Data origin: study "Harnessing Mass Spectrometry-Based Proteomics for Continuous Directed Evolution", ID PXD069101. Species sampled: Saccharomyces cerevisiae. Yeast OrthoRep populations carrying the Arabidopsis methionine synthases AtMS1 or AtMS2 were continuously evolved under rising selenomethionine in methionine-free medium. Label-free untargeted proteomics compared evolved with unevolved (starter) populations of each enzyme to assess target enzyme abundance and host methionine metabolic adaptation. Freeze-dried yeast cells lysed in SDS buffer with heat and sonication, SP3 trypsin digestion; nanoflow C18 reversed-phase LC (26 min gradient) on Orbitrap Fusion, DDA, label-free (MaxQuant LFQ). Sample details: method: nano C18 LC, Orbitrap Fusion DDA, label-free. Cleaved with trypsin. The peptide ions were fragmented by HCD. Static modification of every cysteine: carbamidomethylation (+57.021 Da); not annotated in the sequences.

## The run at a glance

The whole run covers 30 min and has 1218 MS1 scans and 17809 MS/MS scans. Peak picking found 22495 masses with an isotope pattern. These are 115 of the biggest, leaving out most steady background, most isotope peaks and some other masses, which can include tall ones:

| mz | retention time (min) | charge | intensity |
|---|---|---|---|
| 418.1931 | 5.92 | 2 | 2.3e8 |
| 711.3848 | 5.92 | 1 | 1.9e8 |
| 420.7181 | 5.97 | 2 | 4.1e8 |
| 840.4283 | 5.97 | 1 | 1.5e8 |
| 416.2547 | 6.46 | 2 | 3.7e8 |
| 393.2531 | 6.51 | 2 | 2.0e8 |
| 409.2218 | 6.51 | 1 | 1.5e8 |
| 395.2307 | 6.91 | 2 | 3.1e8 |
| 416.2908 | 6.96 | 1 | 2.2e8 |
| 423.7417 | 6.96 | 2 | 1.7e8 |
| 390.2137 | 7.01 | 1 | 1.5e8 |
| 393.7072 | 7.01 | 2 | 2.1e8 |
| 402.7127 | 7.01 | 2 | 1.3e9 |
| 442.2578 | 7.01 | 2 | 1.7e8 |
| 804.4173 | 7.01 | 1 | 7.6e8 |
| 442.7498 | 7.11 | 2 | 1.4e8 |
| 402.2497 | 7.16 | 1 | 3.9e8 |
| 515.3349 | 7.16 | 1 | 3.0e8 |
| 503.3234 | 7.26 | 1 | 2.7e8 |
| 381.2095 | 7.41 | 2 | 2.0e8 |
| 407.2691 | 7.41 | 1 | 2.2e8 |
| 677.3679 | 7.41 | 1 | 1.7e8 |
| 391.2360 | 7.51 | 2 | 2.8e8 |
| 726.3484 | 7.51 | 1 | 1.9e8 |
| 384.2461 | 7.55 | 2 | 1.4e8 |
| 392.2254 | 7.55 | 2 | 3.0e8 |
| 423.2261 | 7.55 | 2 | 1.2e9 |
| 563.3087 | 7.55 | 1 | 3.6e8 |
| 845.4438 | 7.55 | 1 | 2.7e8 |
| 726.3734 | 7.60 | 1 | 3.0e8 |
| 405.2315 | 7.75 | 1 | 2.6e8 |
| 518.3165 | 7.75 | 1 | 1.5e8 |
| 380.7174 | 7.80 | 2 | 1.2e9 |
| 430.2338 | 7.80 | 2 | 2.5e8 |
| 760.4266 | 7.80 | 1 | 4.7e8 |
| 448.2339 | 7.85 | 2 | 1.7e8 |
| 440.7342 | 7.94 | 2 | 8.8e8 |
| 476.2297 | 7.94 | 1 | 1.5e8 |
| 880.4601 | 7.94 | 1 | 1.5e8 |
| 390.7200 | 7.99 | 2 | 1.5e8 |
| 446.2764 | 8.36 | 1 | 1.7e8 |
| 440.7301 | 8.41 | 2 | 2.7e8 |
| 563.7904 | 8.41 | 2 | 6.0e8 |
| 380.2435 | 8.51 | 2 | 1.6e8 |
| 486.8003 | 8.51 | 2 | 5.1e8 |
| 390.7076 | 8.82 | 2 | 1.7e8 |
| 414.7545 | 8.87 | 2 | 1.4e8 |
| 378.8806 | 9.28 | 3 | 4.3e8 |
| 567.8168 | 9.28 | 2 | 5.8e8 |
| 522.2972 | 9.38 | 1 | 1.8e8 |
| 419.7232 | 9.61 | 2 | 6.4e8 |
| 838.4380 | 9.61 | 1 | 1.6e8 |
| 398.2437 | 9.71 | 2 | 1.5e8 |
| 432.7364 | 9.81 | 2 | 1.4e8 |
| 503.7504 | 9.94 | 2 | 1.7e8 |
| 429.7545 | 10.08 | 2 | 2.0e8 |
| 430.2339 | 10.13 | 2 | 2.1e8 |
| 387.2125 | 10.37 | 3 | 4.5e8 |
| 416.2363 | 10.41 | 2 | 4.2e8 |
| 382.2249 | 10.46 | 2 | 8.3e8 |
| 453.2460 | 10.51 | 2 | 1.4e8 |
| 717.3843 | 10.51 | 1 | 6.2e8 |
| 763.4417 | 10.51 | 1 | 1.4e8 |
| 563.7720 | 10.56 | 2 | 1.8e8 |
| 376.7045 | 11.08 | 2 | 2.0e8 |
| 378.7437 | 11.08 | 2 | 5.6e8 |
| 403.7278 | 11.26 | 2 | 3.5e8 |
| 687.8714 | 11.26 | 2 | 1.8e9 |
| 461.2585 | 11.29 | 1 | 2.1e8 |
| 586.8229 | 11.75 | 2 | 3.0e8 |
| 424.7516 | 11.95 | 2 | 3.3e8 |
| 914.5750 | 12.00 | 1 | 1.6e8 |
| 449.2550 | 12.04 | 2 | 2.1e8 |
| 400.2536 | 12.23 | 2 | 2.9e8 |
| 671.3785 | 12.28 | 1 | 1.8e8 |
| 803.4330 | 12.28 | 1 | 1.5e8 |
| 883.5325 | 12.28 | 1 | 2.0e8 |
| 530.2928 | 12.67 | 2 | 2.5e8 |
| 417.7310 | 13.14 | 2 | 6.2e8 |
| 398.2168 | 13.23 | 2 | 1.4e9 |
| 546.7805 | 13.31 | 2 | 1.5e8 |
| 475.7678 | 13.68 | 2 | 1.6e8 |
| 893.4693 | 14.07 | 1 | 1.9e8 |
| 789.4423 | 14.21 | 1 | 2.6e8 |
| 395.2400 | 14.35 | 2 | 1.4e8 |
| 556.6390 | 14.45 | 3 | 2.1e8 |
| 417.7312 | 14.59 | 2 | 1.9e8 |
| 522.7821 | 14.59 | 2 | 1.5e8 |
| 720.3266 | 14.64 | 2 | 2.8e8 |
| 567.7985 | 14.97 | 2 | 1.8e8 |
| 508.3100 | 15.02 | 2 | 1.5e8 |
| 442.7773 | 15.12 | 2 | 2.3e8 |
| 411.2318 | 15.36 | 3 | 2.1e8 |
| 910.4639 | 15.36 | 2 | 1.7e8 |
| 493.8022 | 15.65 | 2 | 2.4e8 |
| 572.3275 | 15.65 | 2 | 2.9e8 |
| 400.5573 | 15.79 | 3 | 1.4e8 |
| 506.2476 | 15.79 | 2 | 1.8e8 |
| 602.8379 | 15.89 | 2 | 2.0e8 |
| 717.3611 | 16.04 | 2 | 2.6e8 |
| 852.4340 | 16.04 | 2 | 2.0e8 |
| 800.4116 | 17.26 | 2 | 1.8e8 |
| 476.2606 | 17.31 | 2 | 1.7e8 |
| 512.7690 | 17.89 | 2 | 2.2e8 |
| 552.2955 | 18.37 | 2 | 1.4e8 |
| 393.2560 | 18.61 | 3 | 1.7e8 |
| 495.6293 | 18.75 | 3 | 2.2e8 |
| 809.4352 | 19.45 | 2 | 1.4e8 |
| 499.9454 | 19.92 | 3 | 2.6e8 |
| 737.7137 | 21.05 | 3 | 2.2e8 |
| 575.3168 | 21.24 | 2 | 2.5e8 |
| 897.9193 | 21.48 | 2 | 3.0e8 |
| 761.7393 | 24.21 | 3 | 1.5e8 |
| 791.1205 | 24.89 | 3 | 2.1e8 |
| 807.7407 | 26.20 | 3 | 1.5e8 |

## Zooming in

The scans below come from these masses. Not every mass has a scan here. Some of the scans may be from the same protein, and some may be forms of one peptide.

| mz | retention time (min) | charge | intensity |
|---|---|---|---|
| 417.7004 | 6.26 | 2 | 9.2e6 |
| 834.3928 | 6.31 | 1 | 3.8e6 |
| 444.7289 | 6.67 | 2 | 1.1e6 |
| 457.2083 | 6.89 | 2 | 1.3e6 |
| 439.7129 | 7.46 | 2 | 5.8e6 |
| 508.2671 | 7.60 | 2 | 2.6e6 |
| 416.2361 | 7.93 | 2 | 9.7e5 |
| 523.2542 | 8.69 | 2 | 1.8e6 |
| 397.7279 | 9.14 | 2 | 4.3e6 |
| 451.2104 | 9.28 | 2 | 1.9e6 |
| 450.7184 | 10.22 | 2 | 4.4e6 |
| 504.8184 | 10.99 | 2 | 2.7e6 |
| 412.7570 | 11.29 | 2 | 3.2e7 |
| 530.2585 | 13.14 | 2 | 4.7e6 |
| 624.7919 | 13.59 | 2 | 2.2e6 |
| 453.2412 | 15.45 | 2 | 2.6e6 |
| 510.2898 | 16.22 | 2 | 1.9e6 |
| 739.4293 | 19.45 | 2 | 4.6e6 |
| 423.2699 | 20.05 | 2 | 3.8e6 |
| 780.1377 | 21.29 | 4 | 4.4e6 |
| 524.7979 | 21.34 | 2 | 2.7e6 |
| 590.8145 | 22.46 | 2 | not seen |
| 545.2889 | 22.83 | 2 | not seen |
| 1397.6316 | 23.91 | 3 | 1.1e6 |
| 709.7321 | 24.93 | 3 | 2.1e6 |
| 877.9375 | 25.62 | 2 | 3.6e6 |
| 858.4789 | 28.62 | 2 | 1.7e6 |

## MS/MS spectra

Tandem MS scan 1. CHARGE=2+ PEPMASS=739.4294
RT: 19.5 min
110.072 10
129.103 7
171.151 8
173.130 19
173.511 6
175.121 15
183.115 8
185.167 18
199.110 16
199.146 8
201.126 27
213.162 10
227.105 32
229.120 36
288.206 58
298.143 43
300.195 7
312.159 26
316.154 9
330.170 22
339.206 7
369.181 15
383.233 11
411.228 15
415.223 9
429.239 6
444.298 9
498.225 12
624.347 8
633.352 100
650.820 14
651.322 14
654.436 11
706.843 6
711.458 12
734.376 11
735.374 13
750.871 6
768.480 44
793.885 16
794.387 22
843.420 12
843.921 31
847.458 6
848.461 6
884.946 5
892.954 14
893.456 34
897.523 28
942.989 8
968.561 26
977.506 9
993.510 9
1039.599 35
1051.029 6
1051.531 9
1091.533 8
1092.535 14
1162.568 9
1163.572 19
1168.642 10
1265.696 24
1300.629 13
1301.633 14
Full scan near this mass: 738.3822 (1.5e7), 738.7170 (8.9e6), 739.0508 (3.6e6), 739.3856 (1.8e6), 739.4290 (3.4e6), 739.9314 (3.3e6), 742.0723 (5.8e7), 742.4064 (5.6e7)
ID: IVPEAAEGGPIGLVR (99%)
Source protein: Dihydroxy-acid dehydratase, mitochondrial (ILV3, P39522)
Matched peaks: 175.121 y1 | 185.167 a2 | 213.162 b2 | 298.143 PEA internal | 369.181 PEAA internal | 444.298 y4 | 498.225 PEAAE internal | 624.347 y13-H2O^2 | 633.352 y13^2 | 654.436 y6 | 711.458 y7 | 768.480 y8 | 897.523 y9 | 968.561 y10 | 1039.599 y11 | 1168.642 y12 | 1265.696 y13

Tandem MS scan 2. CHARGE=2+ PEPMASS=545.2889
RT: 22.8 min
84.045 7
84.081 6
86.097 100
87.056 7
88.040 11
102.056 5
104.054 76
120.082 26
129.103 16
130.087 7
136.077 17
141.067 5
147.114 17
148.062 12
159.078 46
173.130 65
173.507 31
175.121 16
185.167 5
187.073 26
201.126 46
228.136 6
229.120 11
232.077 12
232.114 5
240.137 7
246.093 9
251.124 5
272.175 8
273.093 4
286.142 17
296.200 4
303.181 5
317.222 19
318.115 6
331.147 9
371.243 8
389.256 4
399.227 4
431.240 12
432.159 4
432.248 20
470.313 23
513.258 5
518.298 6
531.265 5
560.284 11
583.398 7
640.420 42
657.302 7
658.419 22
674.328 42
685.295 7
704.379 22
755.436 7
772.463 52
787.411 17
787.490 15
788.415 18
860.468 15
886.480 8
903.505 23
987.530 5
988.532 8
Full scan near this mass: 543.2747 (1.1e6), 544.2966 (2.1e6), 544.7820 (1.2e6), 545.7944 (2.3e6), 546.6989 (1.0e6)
ID: DAMNLLDGIK (99%)
Source protein: 5'-3' exoribonuclease 1 (XRN1, P22147)
Matched peaks: 84.081 imm K-NH3 | 86.097 imm L/I | 87.056 imm N | 88.040 a1 | 104.054 imm M | 129.103 y1-H2O | 130.087 y1-NH3 | 147.114 y1 | 159.078 a2 | 187.073 b2 | 201.126 LD-CO internal | 228.136 NL internal | 229.120 LD internal | 246.093 MN internal | 286.142 LDG internal | 317.222 y3 | 318.115 b3 | 399.227 LLDG internal | 432.159 b4 | 432.248 y4 | 658.419 y6 | 755.436 y7-NH3 | 772.463 y7 | 886.480 y8-NH3 | 903.505 y8

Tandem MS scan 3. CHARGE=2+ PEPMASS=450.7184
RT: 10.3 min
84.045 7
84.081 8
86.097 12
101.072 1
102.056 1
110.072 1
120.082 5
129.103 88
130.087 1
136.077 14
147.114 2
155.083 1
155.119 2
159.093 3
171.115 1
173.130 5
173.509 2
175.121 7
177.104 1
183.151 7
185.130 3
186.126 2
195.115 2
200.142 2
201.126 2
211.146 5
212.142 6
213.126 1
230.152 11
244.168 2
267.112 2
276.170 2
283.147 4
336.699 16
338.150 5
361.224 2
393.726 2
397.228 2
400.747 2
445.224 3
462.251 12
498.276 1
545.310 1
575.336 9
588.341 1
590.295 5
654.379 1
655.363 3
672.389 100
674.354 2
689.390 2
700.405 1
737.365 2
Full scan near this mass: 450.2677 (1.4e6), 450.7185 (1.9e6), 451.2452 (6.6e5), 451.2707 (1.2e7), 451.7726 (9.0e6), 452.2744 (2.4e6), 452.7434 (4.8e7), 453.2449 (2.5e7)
ID: YFNDVSR (90%)
Source protein: Hydroxymethylpyrimidine/phosphomethylpyrimidine kinase THI20 (THI20, Q08224) (or a close relative)
Matched peaks: 120.082 imm F | 136.077 imm Y | 175.121 y1 | 283.147 a2 | 361.224 y3 | 590.295 y5 | 737.365 y6

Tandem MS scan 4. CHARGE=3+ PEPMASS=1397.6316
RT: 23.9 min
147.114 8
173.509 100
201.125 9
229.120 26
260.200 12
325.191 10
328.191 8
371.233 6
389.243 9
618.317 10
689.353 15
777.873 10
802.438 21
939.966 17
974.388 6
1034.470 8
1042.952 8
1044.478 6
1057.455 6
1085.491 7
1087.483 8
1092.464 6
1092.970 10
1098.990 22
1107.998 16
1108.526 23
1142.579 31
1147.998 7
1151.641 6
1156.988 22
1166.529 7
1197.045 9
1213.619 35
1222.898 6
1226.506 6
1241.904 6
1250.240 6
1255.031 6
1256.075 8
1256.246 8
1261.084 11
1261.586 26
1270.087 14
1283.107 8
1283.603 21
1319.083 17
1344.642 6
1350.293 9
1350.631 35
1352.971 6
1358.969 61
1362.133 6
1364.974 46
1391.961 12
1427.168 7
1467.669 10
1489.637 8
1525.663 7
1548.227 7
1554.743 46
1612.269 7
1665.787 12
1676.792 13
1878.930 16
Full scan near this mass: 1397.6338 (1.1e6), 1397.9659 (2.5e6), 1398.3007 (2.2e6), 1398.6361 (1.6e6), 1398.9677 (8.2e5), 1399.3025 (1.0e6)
ID: VEVT(+79.97)SEDEKELESAAYDHAEPVQPEDAPQDIANDELK (80%); VEVTS(+79.97)EDEKELESAAYDHAEPVQPEDAPQDIANDELK (15%)
Too few site-determining ions to place the modification firmly.
Source protein: 3-isopropylmalate dehydratase (LEU1, P07264)
Matched peaks under the best match: 147.114 y1 | 201.125 a2 | 229.120 b2 | 260.200 y2 | 325.191 PVQ internal | 328.191 b3 | 371.233 y3-H2O | 389.243 y3 | 618.317 y5 | 689.353 y6 | 777.873 y14^2 | 802.438 y7 | 939.966 y17^2 | 1092.464 b19^2 | 1092.970 b19^2 13C | 1107.998 b20-H3PO4^2 | 1108.526 y20^2 | 1142.579 y10 | 1147.998 b20-H2O^2 | 1156.988 b20^2 | 1213.619 y11 | 1226.506 b10 | 1255.031 b22^2 | 1270.087 b23-H3PO4^2 | 1283.107 y23^2 | 1283.603 y23^2 13C | 1319.083 b23^2 | 1362.133 y25^2 | 1364.974 precursor-H3PO4^3 | 1391.961 precursor-NH3^3 | 1489.637 b26^2 | 1554.743 y14 | 1665.787 y15-NH3 | 1878.930 y17

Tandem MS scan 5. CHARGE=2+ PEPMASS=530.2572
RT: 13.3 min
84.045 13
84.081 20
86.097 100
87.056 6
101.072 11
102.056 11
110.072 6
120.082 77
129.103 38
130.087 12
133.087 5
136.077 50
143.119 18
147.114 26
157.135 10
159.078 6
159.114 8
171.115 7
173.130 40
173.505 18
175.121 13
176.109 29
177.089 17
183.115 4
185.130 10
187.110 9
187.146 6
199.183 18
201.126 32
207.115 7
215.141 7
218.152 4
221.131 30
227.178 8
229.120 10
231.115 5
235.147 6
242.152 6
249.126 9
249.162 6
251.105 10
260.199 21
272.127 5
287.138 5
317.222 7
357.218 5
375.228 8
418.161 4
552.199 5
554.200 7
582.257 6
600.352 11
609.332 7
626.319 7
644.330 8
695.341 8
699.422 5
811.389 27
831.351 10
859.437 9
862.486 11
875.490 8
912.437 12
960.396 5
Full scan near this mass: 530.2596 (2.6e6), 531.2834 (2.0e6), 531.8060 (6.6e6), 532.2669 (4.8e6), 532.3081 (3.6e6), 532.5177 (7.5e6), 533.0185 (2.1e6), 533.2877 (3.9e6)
ID: FTSDAYDLK (99%)
Source protein: V0 assembly protein 1 (VOA1, P53262)
Matched peaks: 84.081 imm K-NH3 | 86.097 imm L/I | 120.082 imm F | 129.103 y1-H2O | 130.087 y1-NH3 | 136.077 imm Y | 147.114 y1 | 201.126 DL-CO internal | 221.131 a2 | 229.120 DL internal | 231.115 b2-H2O | 249.126 b2 | 260.199 y2 | 357.218 y3-H2O | 375.228 y3 | 609.332 y5 | 811.389 y7 | 912.437 y8

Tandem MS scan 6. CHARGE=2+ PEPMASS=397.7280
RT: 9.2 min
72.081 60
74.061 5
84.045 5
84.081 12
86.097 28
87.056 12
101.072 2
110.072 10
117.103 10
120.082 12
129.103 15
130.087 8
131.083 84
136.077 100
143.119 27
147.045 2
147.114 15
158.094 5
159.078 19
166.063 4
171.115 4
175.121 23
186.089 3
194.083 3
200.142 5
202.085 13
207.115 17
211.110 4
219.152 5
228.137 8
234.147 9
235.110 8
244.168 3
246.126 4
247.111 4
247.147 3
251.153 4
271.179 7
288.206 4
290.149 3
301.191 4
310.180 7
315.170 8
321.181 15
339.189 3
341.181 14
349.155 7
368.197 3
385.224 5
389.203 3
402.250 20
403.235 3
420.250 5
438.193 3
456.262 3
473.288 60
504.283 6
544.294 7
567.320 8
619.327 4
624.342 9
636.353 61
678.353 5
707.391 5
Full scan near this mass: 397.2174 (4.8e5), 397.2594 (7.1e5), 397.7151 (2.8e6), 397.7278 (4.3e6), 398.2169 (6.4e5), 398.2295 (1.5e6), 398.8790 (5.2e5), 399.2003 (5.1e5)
ID: VQFVSSK (99%)
Source protein: Protein FMP52, mitochondrial (FMP52, P40008)
Matched peaks: 72.081 imm V | 84.045 imm Q-NH3 | 84.081 imm K-NH3 | 101.072 imm Q | 120.082 imm F | 129.103 y1-H2O | 130.087 y1-NH3 | 147.114 y1 | 200.142 a2 | 211.110 b2-NH3 | 228.137 b2 | 234.147 y2 | 321.181 y3 | 339.189 y6-H2O^2 | 420.250 y4 | 456.262 b4-H2O | 567.320 y5 | 678.353 y6-NH3
Likely interfering peptide: SAYANLR (2+), giving 159.078 b2 | 175.121 y1 | 288.206 y2 | 402.250 y3 | 473.288 y4 | 636.353 y5 | 707.391 y6

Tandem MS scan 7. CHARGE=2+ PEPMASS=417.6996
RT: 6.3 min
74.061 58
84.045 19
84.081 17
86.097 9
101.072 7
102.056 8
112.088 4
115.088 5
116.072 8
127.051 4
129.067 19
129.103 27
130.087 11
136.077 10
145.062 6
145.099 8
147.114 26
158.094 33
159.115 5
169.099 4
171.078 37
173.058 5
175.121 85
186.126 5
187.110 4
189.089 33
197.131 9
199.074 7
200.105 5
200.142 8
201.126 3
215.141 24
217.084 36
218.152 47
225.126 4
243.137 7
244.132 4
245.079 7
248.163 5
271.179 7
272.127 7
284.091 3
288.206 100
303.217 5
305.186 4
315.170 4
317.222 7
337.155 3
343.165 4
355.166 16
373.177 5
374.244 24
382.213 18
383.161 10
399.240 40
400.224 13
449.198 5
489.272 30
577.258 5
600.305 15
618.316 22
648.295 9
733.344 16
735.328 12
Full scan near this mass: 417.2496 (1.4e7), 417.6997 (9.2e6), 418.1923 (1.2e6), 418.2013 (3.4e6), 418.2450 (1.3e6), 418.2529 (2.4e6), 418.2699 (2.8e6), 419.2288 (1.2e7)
ID: TDEN(+0.98)GVAK (99%)
Source protein: Superoxide dismutase [Cu-Zn] (SOD1, P00445)
Matched peaks: 74.061 a1 | 84.045 imm E-H2O | 84.081 imm K-NH3 | 102.056 imm E | 129.103 y1-H2O | 130.087 y1-NH3 | 147.114 y1 | 189.089 a2 | 199.074 b2-H2O | 200.142 y2-H2O | 201.126 y2-NH3 | 217.084 b2 | 218.152 y2 | 272.127 N(+0.98)GV internal | 317.222 y3 | 343.165 N(+0.98)GVA internal | 374.244 y4 | 489.272 y5 | 600.305 y6-H2O | 618.316 y6 | 733.344 y7

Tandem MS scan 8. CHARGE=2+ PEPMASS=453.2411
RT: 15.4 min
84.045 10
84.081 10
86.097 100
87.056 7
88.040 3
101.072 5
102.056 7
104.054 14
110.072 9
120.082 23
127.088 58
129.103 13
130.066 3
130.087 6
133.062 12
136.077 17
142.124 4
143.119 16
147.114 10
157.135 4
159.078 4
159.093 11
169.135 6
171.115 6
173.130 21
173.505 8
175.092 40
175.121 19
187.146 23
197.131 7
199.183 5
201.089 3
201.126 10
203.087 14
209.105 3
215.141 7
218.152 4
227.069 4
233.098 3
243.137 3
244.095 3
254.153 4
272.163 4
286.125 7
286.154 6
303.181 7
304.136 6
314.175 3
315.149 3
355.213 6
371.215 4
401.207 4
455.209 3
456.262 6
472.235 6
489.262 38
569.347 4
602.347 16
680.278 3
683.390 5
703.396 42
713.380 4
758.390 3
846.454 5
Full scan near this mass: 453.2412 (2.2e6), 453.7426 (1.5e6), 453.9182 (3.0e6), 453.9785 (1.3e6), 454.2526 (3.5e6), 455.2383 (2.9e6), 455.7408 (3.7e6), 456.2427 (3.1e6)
ID: AMTIWQR (99%)
Source protein: UPF0674 endoplasmic reticulum membrane protein YNR021W (YNR021W, P53723)
Matched peaks: 84.045 imm Q-NH3 | 86.097 imm L/I | 101.072 imm Q | 104.054 imm M | 159.093 imm W | 175.092 a2 | 175.121 y1 | 187.146 TI-CO internal | 197.131 TI-H2O internal | 203.087 b2 | 215.141 TI internal | 233.098 MT internal | 286.125 b3-H2O | 286.154 y2-NH3 | 303.181 y2 | 304.136 b3 | 315.149 WQ internal | 472.235 y3-NH3 | 489.262 y3 | 602.347 y4 | 703.396 y5

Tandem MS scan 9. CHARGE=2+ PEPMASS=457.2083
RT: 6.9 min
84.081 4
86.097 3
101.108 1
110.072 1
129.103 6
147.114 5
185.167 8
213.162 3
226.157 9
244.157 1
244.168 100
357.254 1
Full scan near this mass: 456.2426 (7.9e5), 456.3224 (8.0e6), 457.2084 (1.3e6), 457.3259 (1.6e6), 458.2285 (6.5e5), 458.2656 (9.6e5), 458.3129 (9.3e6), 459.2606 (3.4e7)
ID: unassigned

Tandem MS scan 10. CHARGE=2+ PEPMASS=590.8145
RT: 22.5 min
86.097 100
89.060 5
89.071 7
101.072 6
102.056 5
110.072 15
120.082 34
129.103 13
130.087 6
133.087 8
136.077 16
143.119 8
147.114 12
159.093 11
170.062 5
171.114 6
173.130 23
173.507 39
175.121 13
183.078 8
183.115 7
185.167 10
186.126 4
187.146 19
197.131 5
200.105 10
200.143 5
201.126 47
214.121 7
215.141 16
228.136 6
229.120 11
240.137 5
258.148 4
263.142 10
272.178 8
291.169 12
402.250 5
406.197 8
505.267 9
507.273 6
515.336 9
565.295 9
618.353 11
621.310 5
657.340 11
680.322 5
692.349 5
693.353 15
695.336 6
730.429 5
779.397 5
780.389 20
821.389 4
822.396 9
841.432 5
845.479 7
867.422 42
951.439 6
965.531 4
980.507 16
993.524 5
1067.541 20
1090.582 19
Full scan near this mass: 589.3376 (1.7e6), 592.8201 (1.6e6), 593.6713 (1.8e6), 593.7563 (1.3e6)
ID: ISISSWNAFR (99%)
Source protein: Protein BCH1 (BCH1, Q05029)
Matched peaks: 86.097 imm L/I | 120.082 imm F | 159.093 imm W | 173.130 a2 | 175.121 y1 | 183.115 b2-H2O | 201.126 b2 | 507.273 y4 | 693.353 y5 | 780.389 y6 | 841.432 b8-H2O | 867.422 y7 | 980.507 y8 | 1067.541 y9

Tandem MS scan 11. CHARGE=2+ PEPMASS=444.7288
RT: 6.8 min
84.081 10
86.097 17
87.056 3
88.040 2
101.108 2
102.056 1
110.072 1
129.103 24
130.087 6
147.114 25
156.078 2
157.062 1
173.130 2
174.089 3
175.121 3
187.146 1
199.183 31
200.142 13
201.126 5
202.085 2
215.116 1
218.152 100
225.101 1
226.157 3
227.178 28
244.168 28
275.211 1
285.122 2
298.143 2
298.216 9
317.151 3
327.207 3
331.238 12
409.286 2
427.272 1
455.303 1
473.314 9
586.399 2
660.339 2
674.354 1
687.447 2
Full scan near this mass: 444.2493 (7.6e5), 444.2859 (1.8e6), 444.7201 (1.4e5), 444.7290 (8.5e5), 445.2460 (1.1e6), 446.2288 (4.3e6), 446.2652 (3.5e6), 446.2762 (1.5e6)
ID: VEDANAAAK (35%)
Source protein: Glycine--tRNA ligase 1, mitochondrial (GRS1, P38088), if the peptide is right
Matched peaks: 84.081 imm K-NH3 | 87.056 imm N | 88.040 imm D | 101.108 imm K | 102.056 imm E | 129.103 y1-H2O | 130.087 y1-NH3 | 147.114 y1 | 201.126 a2 | 218.152 y2 | 660.339 y7

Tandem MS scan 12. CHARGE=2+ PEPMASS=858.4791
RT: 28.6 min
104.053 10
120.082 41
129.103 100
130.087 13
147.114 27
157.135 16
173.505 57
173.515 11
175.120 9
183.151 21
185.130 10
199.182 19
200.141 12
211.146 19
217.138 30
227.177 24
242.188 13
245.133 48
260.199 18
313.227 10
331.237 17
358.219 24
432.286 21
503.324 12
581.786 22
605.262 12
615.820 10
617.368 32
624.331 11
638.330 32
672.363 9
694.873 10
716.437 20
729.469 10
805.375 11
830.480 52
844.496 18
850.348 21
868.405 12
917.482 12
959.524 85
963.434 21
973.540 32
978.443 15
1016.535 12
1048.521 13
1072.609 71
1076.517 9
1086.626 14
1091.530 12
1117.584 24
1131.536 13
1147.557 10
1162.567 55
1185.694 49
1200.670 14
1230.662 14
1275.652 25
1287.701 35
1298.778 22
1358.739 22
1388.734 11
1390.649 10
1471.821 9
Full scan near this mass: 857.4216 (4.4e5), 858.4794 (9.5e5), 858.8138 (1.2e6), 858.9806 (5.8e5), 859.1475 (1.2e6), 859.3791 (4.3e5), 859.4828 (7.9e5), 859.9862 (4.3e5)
ID: MLLASNLEDSIQILR (99%)
Source protein: Replication factor C subunit 4 (RFC4, P40339)
Matched peaks: 104.053 imm M | 175.120 y1 | 217.138 a2 | 245.133 b2 | 358.219 b3 | 729.469 y6 | 844.496 y7 | 973.540 y8 | 1086.626 y9 | 1200.670 y10 | 1287.701 y11 | 1358.739 y12 | 1471.821 y13

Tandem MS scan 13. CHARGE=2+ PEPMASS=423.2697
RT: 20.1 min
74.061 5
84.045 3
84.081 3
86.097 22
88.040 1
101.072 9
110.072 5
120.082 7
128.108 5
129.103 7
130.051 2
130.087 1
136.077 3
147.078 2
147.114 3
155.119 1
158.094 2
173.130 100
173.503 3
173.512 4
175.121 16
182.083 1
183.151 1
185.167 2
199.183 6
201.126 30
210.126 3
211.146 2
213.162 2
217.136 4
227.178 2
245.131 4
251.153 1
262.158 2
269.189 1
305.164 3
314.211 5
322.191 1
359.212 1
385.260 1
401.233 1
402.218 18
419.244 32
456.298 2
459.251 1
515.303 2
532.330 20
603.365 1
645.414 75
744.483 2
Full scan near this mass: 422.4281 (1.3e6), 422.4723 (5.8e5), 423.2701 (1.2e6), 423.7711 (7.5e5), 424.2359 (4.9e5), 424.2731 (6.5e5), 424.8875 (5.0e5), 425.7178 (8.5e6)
ID: TVLLPFR (99%)
Source protein: Sideroflexin FSF1 (FSF1, Q12029)
Matched peaks: 74.061 a1 | 86.097 imm L/I | 120.082 imm F | 158.094 y1-NH3 | 173.130 a2 | 175.121 y1 | 183.151 LP-CO internal | 185.167 VL-CO internal | 199.183 LL-CO internal | 201.126 b2 | 211.146 LP internal | 213.162 VL internal | 217.136 PF-CO internal | 227.178 LL internal | 245.131 PF internal | 305.164 y2-NH3 | 314.211 b3 | 322.191 y2 | 401.233 y3-H2O | 402.218 y3-NH3 | 419.244 y3 | 515.303 y4-NH3 | 532.330 y4 | 645.414 y5 | 744.483 y6

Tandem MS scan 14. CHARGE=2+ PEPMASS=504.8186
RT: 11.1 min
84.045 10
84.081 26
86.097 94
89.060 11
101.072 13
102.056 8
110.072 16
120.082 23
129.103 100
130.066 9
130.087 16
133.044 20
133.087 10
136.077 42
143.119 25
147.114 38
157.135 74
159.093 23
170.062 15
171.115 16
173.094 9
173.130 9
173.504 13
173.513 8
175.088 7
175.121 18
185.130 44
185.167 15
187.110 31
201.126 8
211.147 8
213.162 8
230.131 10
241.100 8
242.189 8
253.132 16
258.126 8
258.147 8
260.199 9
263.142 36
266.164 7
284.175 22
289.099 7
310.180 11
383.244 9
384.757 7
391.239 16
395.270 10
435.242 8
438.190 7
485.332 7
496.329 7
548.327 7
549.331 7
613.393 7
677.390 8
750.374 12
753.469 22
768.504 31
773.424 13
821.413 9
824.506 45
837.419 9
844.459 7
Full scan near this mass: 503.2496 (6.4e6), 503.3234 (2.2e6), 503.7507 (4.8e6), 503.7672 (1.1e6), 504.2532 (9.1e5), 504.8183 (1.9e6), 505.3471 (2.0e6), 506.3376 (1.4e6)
ID: ALAGTVLVHK (99%)
Source protein: Dihydroxyacetone kinase 1 (DAK1, P54838)
Matched peaks: 84.081 imm K-NH3 | 86.097 imm L/I | 110.072 imm H | 129.103 y1-H2O | 130.087 y1-NH3 | 147.114 y1 | 157.135 a2 | 185.130 b2 | 258.147 GTV internal | 266.164 y2-H2O | 284.175 y2 | 383.244 y3 | 496.329 y4 | 753.469 y7 | 824.506 y8

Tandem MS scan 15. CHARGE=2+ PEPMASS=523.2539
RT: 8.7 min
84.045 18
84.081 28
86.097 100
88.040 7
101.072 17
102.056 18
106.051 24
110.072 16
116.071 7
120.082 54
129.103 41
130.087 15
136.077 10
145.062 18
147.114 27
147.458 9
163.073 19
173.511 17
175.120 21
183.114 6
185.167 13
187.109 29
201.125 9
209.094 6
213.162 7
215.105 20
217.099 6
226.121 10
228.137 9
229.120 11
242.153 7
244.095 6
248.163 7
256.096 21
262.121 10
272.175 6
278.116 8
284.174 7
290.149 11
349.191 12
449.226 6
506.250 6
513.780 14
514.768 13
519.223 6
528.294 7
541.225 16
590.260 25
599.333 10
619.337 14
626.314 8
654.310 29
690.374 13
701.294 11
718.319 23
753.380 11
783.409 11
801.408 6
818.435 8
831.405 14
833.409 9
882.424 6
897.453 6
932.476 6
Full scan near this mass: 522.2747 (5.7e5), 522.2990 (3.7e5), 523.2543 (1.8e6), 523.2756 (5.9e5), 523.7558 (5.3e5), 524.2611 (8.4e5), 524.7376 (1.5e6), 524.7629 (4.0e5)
ID: DVIQANDDR (99%)
Source protein: Multisite-specific tRNA:(cytosine-C(5))-methyltransferase (NCL1, P38205)
Matched peaks: 84.045 imm Q-NH3 | 86.097 imm L/I | 88.040 a1 | 101.072 imm Q | 175.120 y1 | 187.109 a2 | 215.105 b2 | 290.149 y2 | 519.223 y4 | 590.260 y5 | 701.294 y6-NH3 | 718.319 y6 | 831.405 y7

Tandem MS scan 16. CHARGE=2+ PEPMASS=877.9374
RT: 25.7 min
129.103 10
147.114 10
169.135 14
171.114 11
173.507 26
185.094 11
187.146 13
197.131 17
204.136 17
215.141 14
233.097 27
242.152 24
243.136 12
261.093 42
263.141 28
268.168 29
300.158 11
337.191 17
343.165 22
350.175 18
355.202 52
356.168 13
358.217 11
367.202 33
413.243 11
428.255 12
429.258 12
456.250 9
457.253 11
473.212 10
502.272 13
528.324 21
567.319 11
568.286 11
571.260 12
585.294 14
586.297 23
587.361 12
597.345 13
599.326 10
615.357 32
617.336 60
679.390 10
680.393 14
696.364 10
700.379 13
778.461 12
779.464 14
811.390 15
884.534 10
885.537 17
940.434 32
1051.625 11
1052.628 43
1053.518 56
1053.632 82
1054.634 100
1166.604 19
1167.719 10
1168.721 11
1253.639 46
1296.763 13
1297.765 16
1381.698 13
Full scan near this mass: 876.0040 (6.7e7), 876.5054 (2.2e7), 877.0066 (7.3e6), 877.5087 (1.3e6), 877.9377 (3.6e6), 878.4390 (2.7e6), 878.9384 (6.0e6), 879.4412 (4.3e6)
ID: EMLQSIIEDESIYGK (99%)
Source protein: Eukaryotic translation initiation factor 3 subunit A (RPG1, P38249)
Matched peaks: 129.103 y1-H2O | 147.114 y1 | 204.136 y2 | 233.097 a2 | 261.093 b2 | 350.175 y3-NH3 | 356.168 b3-H2O | 367.202 y3 | 567.319 y5 | 571.260 b5-H2O | 696.364 y6 | 811.390 y7 | 940.434 y8 | 1053.518 y9 | 1166.604 y10 | 1253.639 y11 | 1381.698 y12

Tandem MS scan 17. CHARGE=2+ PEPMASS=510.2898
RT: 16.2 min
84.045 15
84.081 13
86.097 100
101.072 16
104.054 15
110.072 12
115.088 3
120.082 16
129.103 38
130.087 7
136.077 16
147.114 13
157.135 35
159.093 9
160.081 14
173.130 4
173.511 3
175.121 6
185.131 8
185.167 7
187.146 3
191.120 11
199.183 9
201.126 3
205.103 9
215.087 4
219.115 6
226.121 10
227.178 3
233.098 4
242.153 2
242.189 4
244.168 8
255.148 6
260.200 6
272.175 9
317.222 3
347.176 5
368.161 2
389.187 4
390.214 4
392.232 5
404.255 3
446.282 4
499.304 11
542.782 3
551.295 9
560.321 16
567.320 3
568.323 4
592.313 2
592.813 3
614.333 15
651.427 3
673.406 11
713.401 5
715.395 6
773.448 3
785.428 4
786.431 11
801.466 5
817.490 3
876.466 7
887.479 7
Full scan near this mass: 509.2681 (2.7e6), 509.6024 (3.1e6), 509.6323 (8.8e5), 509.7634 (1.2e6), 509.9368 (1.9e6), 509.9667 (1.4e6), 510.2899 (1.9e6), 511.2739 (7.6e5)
ID: AFQIGLSQR (99%)
Source protein: Protein BCH1 (BCH1, Q05029)
Matched peaks: 84.045 imm Q-NH3 | 86.097 imm L/I | 101.072 imm Q | 120.082 imm F | 175.121 y1 | 191.120 a2 | 219.115 b2 | 347.176 b3 | 390.214 y3 | 392.232 y7-H2O^2 | 560.321 y5 | 673.406 y6 | 801.466 y7
Likely interfering peptide: MTAFYSGIK (2+), giving 147.114 y1 | 233.098 b2 | 260.200 y2 | 317.222 y3 | 404.255 y4 | 567.320 y5 | 785.428 y7

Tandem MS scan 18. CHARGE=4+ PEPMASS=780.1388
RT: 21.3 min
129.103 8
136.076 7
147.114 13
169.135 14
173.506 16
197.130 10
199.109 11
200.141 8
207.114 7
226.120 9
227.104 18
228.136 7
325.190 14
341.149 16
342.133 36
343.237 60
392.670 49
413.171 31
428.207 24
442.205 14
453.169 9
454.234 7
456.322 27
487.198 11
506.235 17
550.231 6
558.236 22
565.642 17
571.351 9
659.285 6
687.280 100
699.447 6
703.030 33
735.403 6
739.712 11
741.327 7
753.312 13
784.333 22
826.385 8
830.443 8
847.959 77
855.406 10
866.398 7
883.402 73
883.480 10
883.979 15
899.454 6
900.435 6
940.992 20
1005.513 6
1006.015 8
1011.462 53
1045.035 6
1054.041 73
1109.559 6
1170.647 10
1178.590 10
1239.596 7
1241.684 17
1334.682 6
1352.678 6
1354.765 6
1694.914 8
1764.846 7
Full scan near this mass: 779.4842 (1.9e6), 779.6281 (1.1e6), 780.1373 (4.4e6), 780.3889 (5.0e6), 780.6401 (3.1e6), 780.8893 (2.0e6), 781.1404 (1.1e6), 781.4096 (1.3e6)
ID: AYDHAEPVQPEDAPQDIANDELKDIPVK (99%)
Source protein: 3-isopropylmalate dehydratase (LEU1, P07264)
Matched peaks: 129.103 y1-H2O | 136.076 imm Y | 147.114 y1 | 169.135 PV-CO internal | 197.130 PV internal | 199.109 EP-CO internal | 200.141 VQ-CO internal | 207.114 a2 | 226.120 QP internal | 227.104 EP internal | 228.136 VQ internal | 325.190 PVQ internal | 341.149 PQD internal | 342.133 PED internal | 343.237 y3 | 392.670 b7^2 | 413.171 PEDA internal | 442.205 b8^2 | 454.234 EPVQ internal | 456.322 y4 | 487.198 b4 | 506.235 b9^2 | 558.236 b5 | 565.642 y15^3 | 571.351 y5 | 659.285 a6 | 687.280 b6 | 699.447 y6 | 703.030 y19^3 | 735.403 y13^2 | 784.333 b7 | 847.959 y15^2 | 855.406 a8 | 883.402 b8 | 883.480 y16^2 | 883.979 y16^2 13C | 940.992 y17^2 | 1005.513 y18^2 | 1006.015 y18^2 13C | 1011.462 b9 | 1045.035 y19-H2O^2 | 1054.041 y19^2 | 1109.559 y20-NH3^2 | 1170.647 y10 | 1241.684 y11 | 1354.765 y12 | 1694.914 y15

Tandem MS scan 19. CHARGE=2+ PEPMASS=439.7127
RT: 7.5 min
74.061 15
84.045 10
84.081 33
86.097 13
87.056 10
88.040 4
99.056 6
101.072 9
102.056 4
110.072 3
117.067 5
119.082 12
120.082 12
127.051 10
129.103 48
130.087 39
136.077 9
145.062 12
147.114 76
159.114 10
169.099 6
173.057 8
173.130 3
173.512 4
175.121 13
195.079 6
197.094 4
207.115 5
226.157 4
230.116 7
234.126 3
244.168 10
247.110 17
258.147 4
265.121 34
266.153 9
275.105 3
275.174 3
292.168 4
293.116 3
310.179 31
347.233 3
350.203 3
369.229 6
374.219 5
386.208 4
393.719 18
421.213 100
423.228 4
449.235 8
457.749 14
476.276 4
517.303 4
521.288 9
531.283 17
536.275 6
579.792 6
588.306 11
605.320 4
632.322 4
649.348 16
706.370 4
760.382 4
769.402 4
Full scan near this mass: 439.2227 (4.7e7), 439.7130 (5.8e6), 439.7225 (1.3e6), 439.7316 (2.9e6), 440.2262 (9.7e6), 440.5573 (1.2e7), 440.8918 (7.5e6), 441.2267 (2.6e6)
ID: GDTEESLK (99%)
Source protein: Superoxide dismutase [Cu-Zn] (SOD1, P00445)
Matched peaks: 74.061 imm T | 84.045 imm E-H2O | 84.081 imm K-NH3 | 86.097 imm L/I | 88.040 imm D | 102.056 imm E | 129.103 y1-H2O | 130.087 y1-NH3 | 145.062 a2 | 147.114 y1 | 173.057 b2 | 347.233 y3 | 476.276 y4 | 605.320 y5 | 706.370 y6

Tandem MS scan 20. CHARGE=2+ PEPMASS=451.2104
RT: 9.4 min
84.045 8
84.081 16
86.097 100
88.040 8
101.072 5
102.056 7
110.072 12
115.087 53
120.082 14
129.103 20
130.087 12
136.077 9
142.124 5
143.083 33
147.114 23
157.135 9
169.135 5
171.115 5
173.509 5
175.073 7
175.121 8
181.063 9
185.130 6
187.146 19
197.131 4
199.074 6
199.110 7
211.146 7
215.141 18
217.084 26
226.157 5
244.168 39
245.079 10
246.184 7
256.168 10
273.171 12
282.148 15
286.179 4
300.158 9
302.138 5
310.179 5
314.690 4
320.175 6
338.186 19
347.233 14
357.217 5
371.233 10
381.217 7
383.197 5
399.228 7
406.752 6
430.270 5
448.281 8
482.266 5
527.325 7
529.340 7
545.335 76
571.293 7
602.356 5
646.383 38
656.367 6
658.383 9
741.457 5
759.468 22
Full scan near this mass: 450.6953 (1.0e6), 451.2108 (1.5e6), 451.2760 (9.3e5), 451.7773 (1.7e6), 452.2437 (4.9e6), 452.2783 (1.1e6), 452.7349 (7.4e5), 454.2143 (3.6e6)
ID: DSQGGFYK (90%)
Source protein: Ubiquitin carboxyl-terminal hydrolase 6 (UBP6, P43593)
Matched peaks: 84.045 imm Q-NH3 | 84.081 imm K-NH3 | 88.040 a1 | 101.072 imm Q | 120.082 imm F | 129.103 y1-H2O | 130.087 y1-NH3 | 136.077 imm Y | 147.114 y1 | 175.073 a2 | 310.179 y2 | 571.293 y5

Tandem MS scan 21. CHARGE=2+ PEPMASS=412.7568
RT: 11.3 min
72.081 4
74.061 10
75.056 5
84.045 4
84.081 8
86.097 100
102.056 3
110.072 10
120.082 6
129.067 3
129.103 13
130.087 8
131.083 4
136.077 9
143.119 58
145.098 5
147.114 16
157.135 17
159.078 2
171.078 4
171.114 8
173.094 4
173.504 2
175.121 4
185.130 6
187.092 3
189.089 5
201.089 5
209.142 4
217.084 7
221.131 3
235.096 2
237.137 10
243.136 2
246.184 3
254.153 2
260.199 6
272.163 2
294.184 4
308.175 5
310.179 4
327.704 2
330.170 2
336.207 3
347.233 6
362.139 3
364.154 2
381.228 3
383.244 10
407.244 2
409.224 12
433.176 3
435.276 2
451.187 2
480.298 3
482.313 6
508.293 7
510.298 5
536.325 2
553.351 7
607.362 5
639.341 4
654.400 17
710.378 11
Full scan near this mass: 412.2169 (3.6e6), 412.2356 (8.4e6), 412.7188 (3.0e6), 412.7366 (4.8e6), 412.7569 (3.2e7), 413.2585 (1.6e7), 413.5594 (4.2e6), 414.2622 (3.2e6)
ID: GITAVHVK (99%)
Source protein: Small ribosomal subunit protein uS11A (RPS14A, P06367) (or a close relative)
Matched peaks: 72.081 imm V | 74.061 imm T | 84.081 imm K-NH3 | 86.097 imm L/I | 110.072 imm H | 129.103 y1-H2O | 130.087 y1-NH3 | 143.119 a2 | 145.098 TA-CO internal | 147.114 y1 | 171.114 b2 | 173.094 TA internal | 209.142 VH-CO internal | 237.137 VH internal | 246.184 y2 | 254.153 b3-H2O | 272.163 b3 | 308.175 AVH internal | 327.704 y6^2 | 336.207 VHV internal | 383.244 y3 | 407.244 AVHV internal | 409.224 TAVH internal | 482.313 y4 | 536.325 y5-NH3 | 553.351 y5 | 654.400 y6

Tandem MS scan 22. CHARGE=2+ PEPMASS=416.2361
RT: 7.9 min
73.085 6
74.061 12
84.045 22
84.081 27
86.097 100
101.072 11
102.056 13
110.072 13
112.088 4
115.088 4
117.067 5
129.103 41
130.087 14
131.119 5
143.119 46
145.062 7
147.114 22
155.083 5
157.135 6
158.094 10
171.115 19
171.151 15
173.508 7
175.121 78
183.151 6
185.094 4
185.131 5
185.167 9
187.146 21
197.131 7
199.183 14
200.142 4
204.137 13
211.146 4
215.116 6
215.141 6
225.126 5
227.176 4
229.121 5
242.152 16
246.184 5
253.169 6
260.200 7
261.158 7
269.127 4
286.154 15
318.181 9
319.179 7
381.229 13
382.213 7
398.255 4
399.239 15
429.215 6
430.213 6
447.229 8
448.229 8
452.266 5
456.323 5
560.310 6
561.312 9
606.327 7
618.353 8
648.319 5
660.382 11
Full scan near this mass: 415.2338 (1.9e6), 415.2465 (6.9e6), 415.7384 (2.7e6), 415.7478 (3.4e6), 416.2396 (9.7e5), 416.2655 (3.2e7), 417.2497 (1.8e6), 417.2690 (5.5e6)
ID: SGAEQVIK (90%)
Source protein: Dihydroxyacetone kinase 1 (DAK1, P54838)
Matched peaks: 84.045 imm E-H2O | 84.081 imm K-NH3 | 86.097 imm L/I | 101.072 imm Q | 102.056 imm E | 117.067 a2 | 129.103 y1-H2O | 130.087 y1-NH3 | 145.062 b2 | 147.114 y1 | 260.200 y2

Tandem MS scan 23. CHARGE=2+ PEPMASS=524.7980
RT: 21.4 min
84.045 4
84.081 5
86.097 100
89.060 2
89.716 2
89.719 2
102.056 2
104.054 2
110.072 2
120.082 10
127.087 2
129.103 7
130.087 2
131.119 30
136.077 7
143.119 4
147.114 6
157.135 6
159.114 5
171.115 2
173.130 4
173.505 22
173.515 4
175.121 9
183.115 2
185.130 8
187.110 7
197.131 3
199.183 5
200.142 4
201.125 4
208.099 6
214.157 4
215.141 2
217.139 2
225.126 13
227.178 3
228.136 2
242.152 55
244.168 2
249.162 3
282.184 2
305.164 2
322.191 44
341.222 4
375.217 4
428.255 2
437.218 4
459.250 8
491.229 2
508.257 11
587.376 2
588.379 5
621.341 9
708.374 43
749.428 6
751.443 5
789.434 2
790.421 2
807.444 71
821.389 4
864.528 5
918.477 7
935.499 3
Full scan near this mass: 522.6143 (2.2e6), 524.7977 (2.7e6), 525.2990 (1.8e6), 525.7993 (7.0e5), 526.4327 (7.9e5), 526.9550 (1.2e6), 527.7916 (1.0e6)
ID: LQVSLADFR (99%)
Source protein: Pescadillo homolog (NOP7, P53261)
Matched peaks: 84.045 imm Q-NH3 | 86.097 imm L/I | 120.082 imm F | 157.135 LA-CO internal | 159.114 VS-CO internal | 173.130 SL-CO internal | 175.121 y1 | 183.115 SL-H2O internal | 185.130 LA internal | 187.110 VS internal | 200.142 QV-CO internal | 201.125 SL internal | 214.157 a2 | 225.126 b2-NH3 | 228.136 QV internal | 242.152 b2 | 305.164 y2-NH3 | 322.191 y2 | 341.222 b3 | 428.255 b4 | 437.218 y3 | 459.250 y8-H2O^2 | 491.229 y4-NH3 | 508.257 y4 | 621.341 y5 | 708.374 y6 | 789.434 y7-H2O | 790.421 y7-NH3 | 807.444 y7 | 918.477 y8-NH3 | 935.499 y8

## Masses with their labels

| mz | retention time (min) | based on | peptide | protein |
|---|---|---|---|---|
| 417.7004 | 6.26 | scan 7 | TDEN(+0.98)GVAK | SOD1 |
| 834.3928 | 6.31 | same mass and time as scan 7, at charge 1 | TDEN(+0.98)GVAK | SOD1 |
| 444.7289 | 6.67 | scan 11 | VEDANAAAK (only a guess) | GRS1, if the peptide is right |
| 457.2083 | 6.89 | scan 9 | unlabelled | - |
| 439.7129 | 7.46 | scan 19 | GDTEESLK | SOD1 |
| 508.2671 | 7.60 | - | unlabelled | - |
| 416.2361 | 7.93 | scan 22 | SGAEQVIK | DAK1 |
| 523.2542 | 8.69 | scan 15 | DVIQANDDR | NCL1 |
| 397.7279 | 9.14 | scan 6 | VQFVSSK | FMP52 |
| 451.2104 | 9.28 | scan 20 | DSQGGFYK | UBP6 |
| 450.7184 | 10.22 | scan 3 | YFNDVSR | THI20 (or a close relative) |
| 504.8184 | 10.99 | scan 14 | ALAGTVLVHK | DAK1 |
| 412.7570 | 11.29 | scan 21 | GITAVHVK | RPS14A (or a close relative) |
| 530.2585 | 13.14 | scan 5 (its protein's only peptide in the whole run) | FTSDAYDLK | VOA1 (rests on one peptide) |
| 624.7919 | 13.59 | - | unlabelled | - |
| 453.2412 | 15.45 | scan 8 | AMTIWQR | YNR021W |
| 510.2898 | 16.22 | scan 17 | AFQIGLSQR | BCH1 |
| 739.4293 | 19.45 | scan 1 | IVPEAAEGGPIGLVR | ILV3 |
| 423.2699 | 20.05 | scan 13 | TVLLPFR | FSF1 |
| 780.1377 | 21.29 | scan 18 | AYDHAEPVQPEDAPQDIANDELKDIPVK | LEU1 |
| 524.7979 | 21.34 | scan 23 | LQVSLADFR | NOP7 |
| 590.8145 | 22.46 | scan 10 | ISISSWNAFR | BCH1 |
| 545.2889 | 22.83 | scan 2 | DAMNLLDGIK | XRN1 |
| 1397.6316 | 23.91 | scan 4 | VEVT(+79.97)SEDEKELESAAYDHAEPVQPEDAPQDIANDELK (site uncertain) | LEU1 |
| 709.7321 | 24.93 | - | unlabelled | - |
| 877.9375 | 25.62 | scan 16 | EMLQSIIEDESIYGK | RPG1 |
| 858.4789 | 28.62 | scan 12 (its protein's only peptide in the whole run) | MLLASNLEDSIQILR | RFC4 (rests on one peptide) |

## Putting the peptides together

- Scans 4 and 18: 2 peptides of 3-isopropylmalate dehydratase (LEU1, P07264). These scans cover residues 491-532 of its 779 residues.
- Scans 7 and 19: 2 peptides of Superoxide dismutase [Cu-Zn] (SOD1, P00445). These scans cover residues 90-97 and 130-137 of its 154 residues.
- Scans 10 and 17: 2 peptides of Protein BCH1 (BCH1, Q05029). These scans cover residues 135-144 and 597-605 of its 724 residues.
- Scans 14 and 22: 2 peptides of Dihydroxyacetone kinase 1 (DAK1, P54838). These scans cover residues 149-158 and 394-401 of its 584 residues.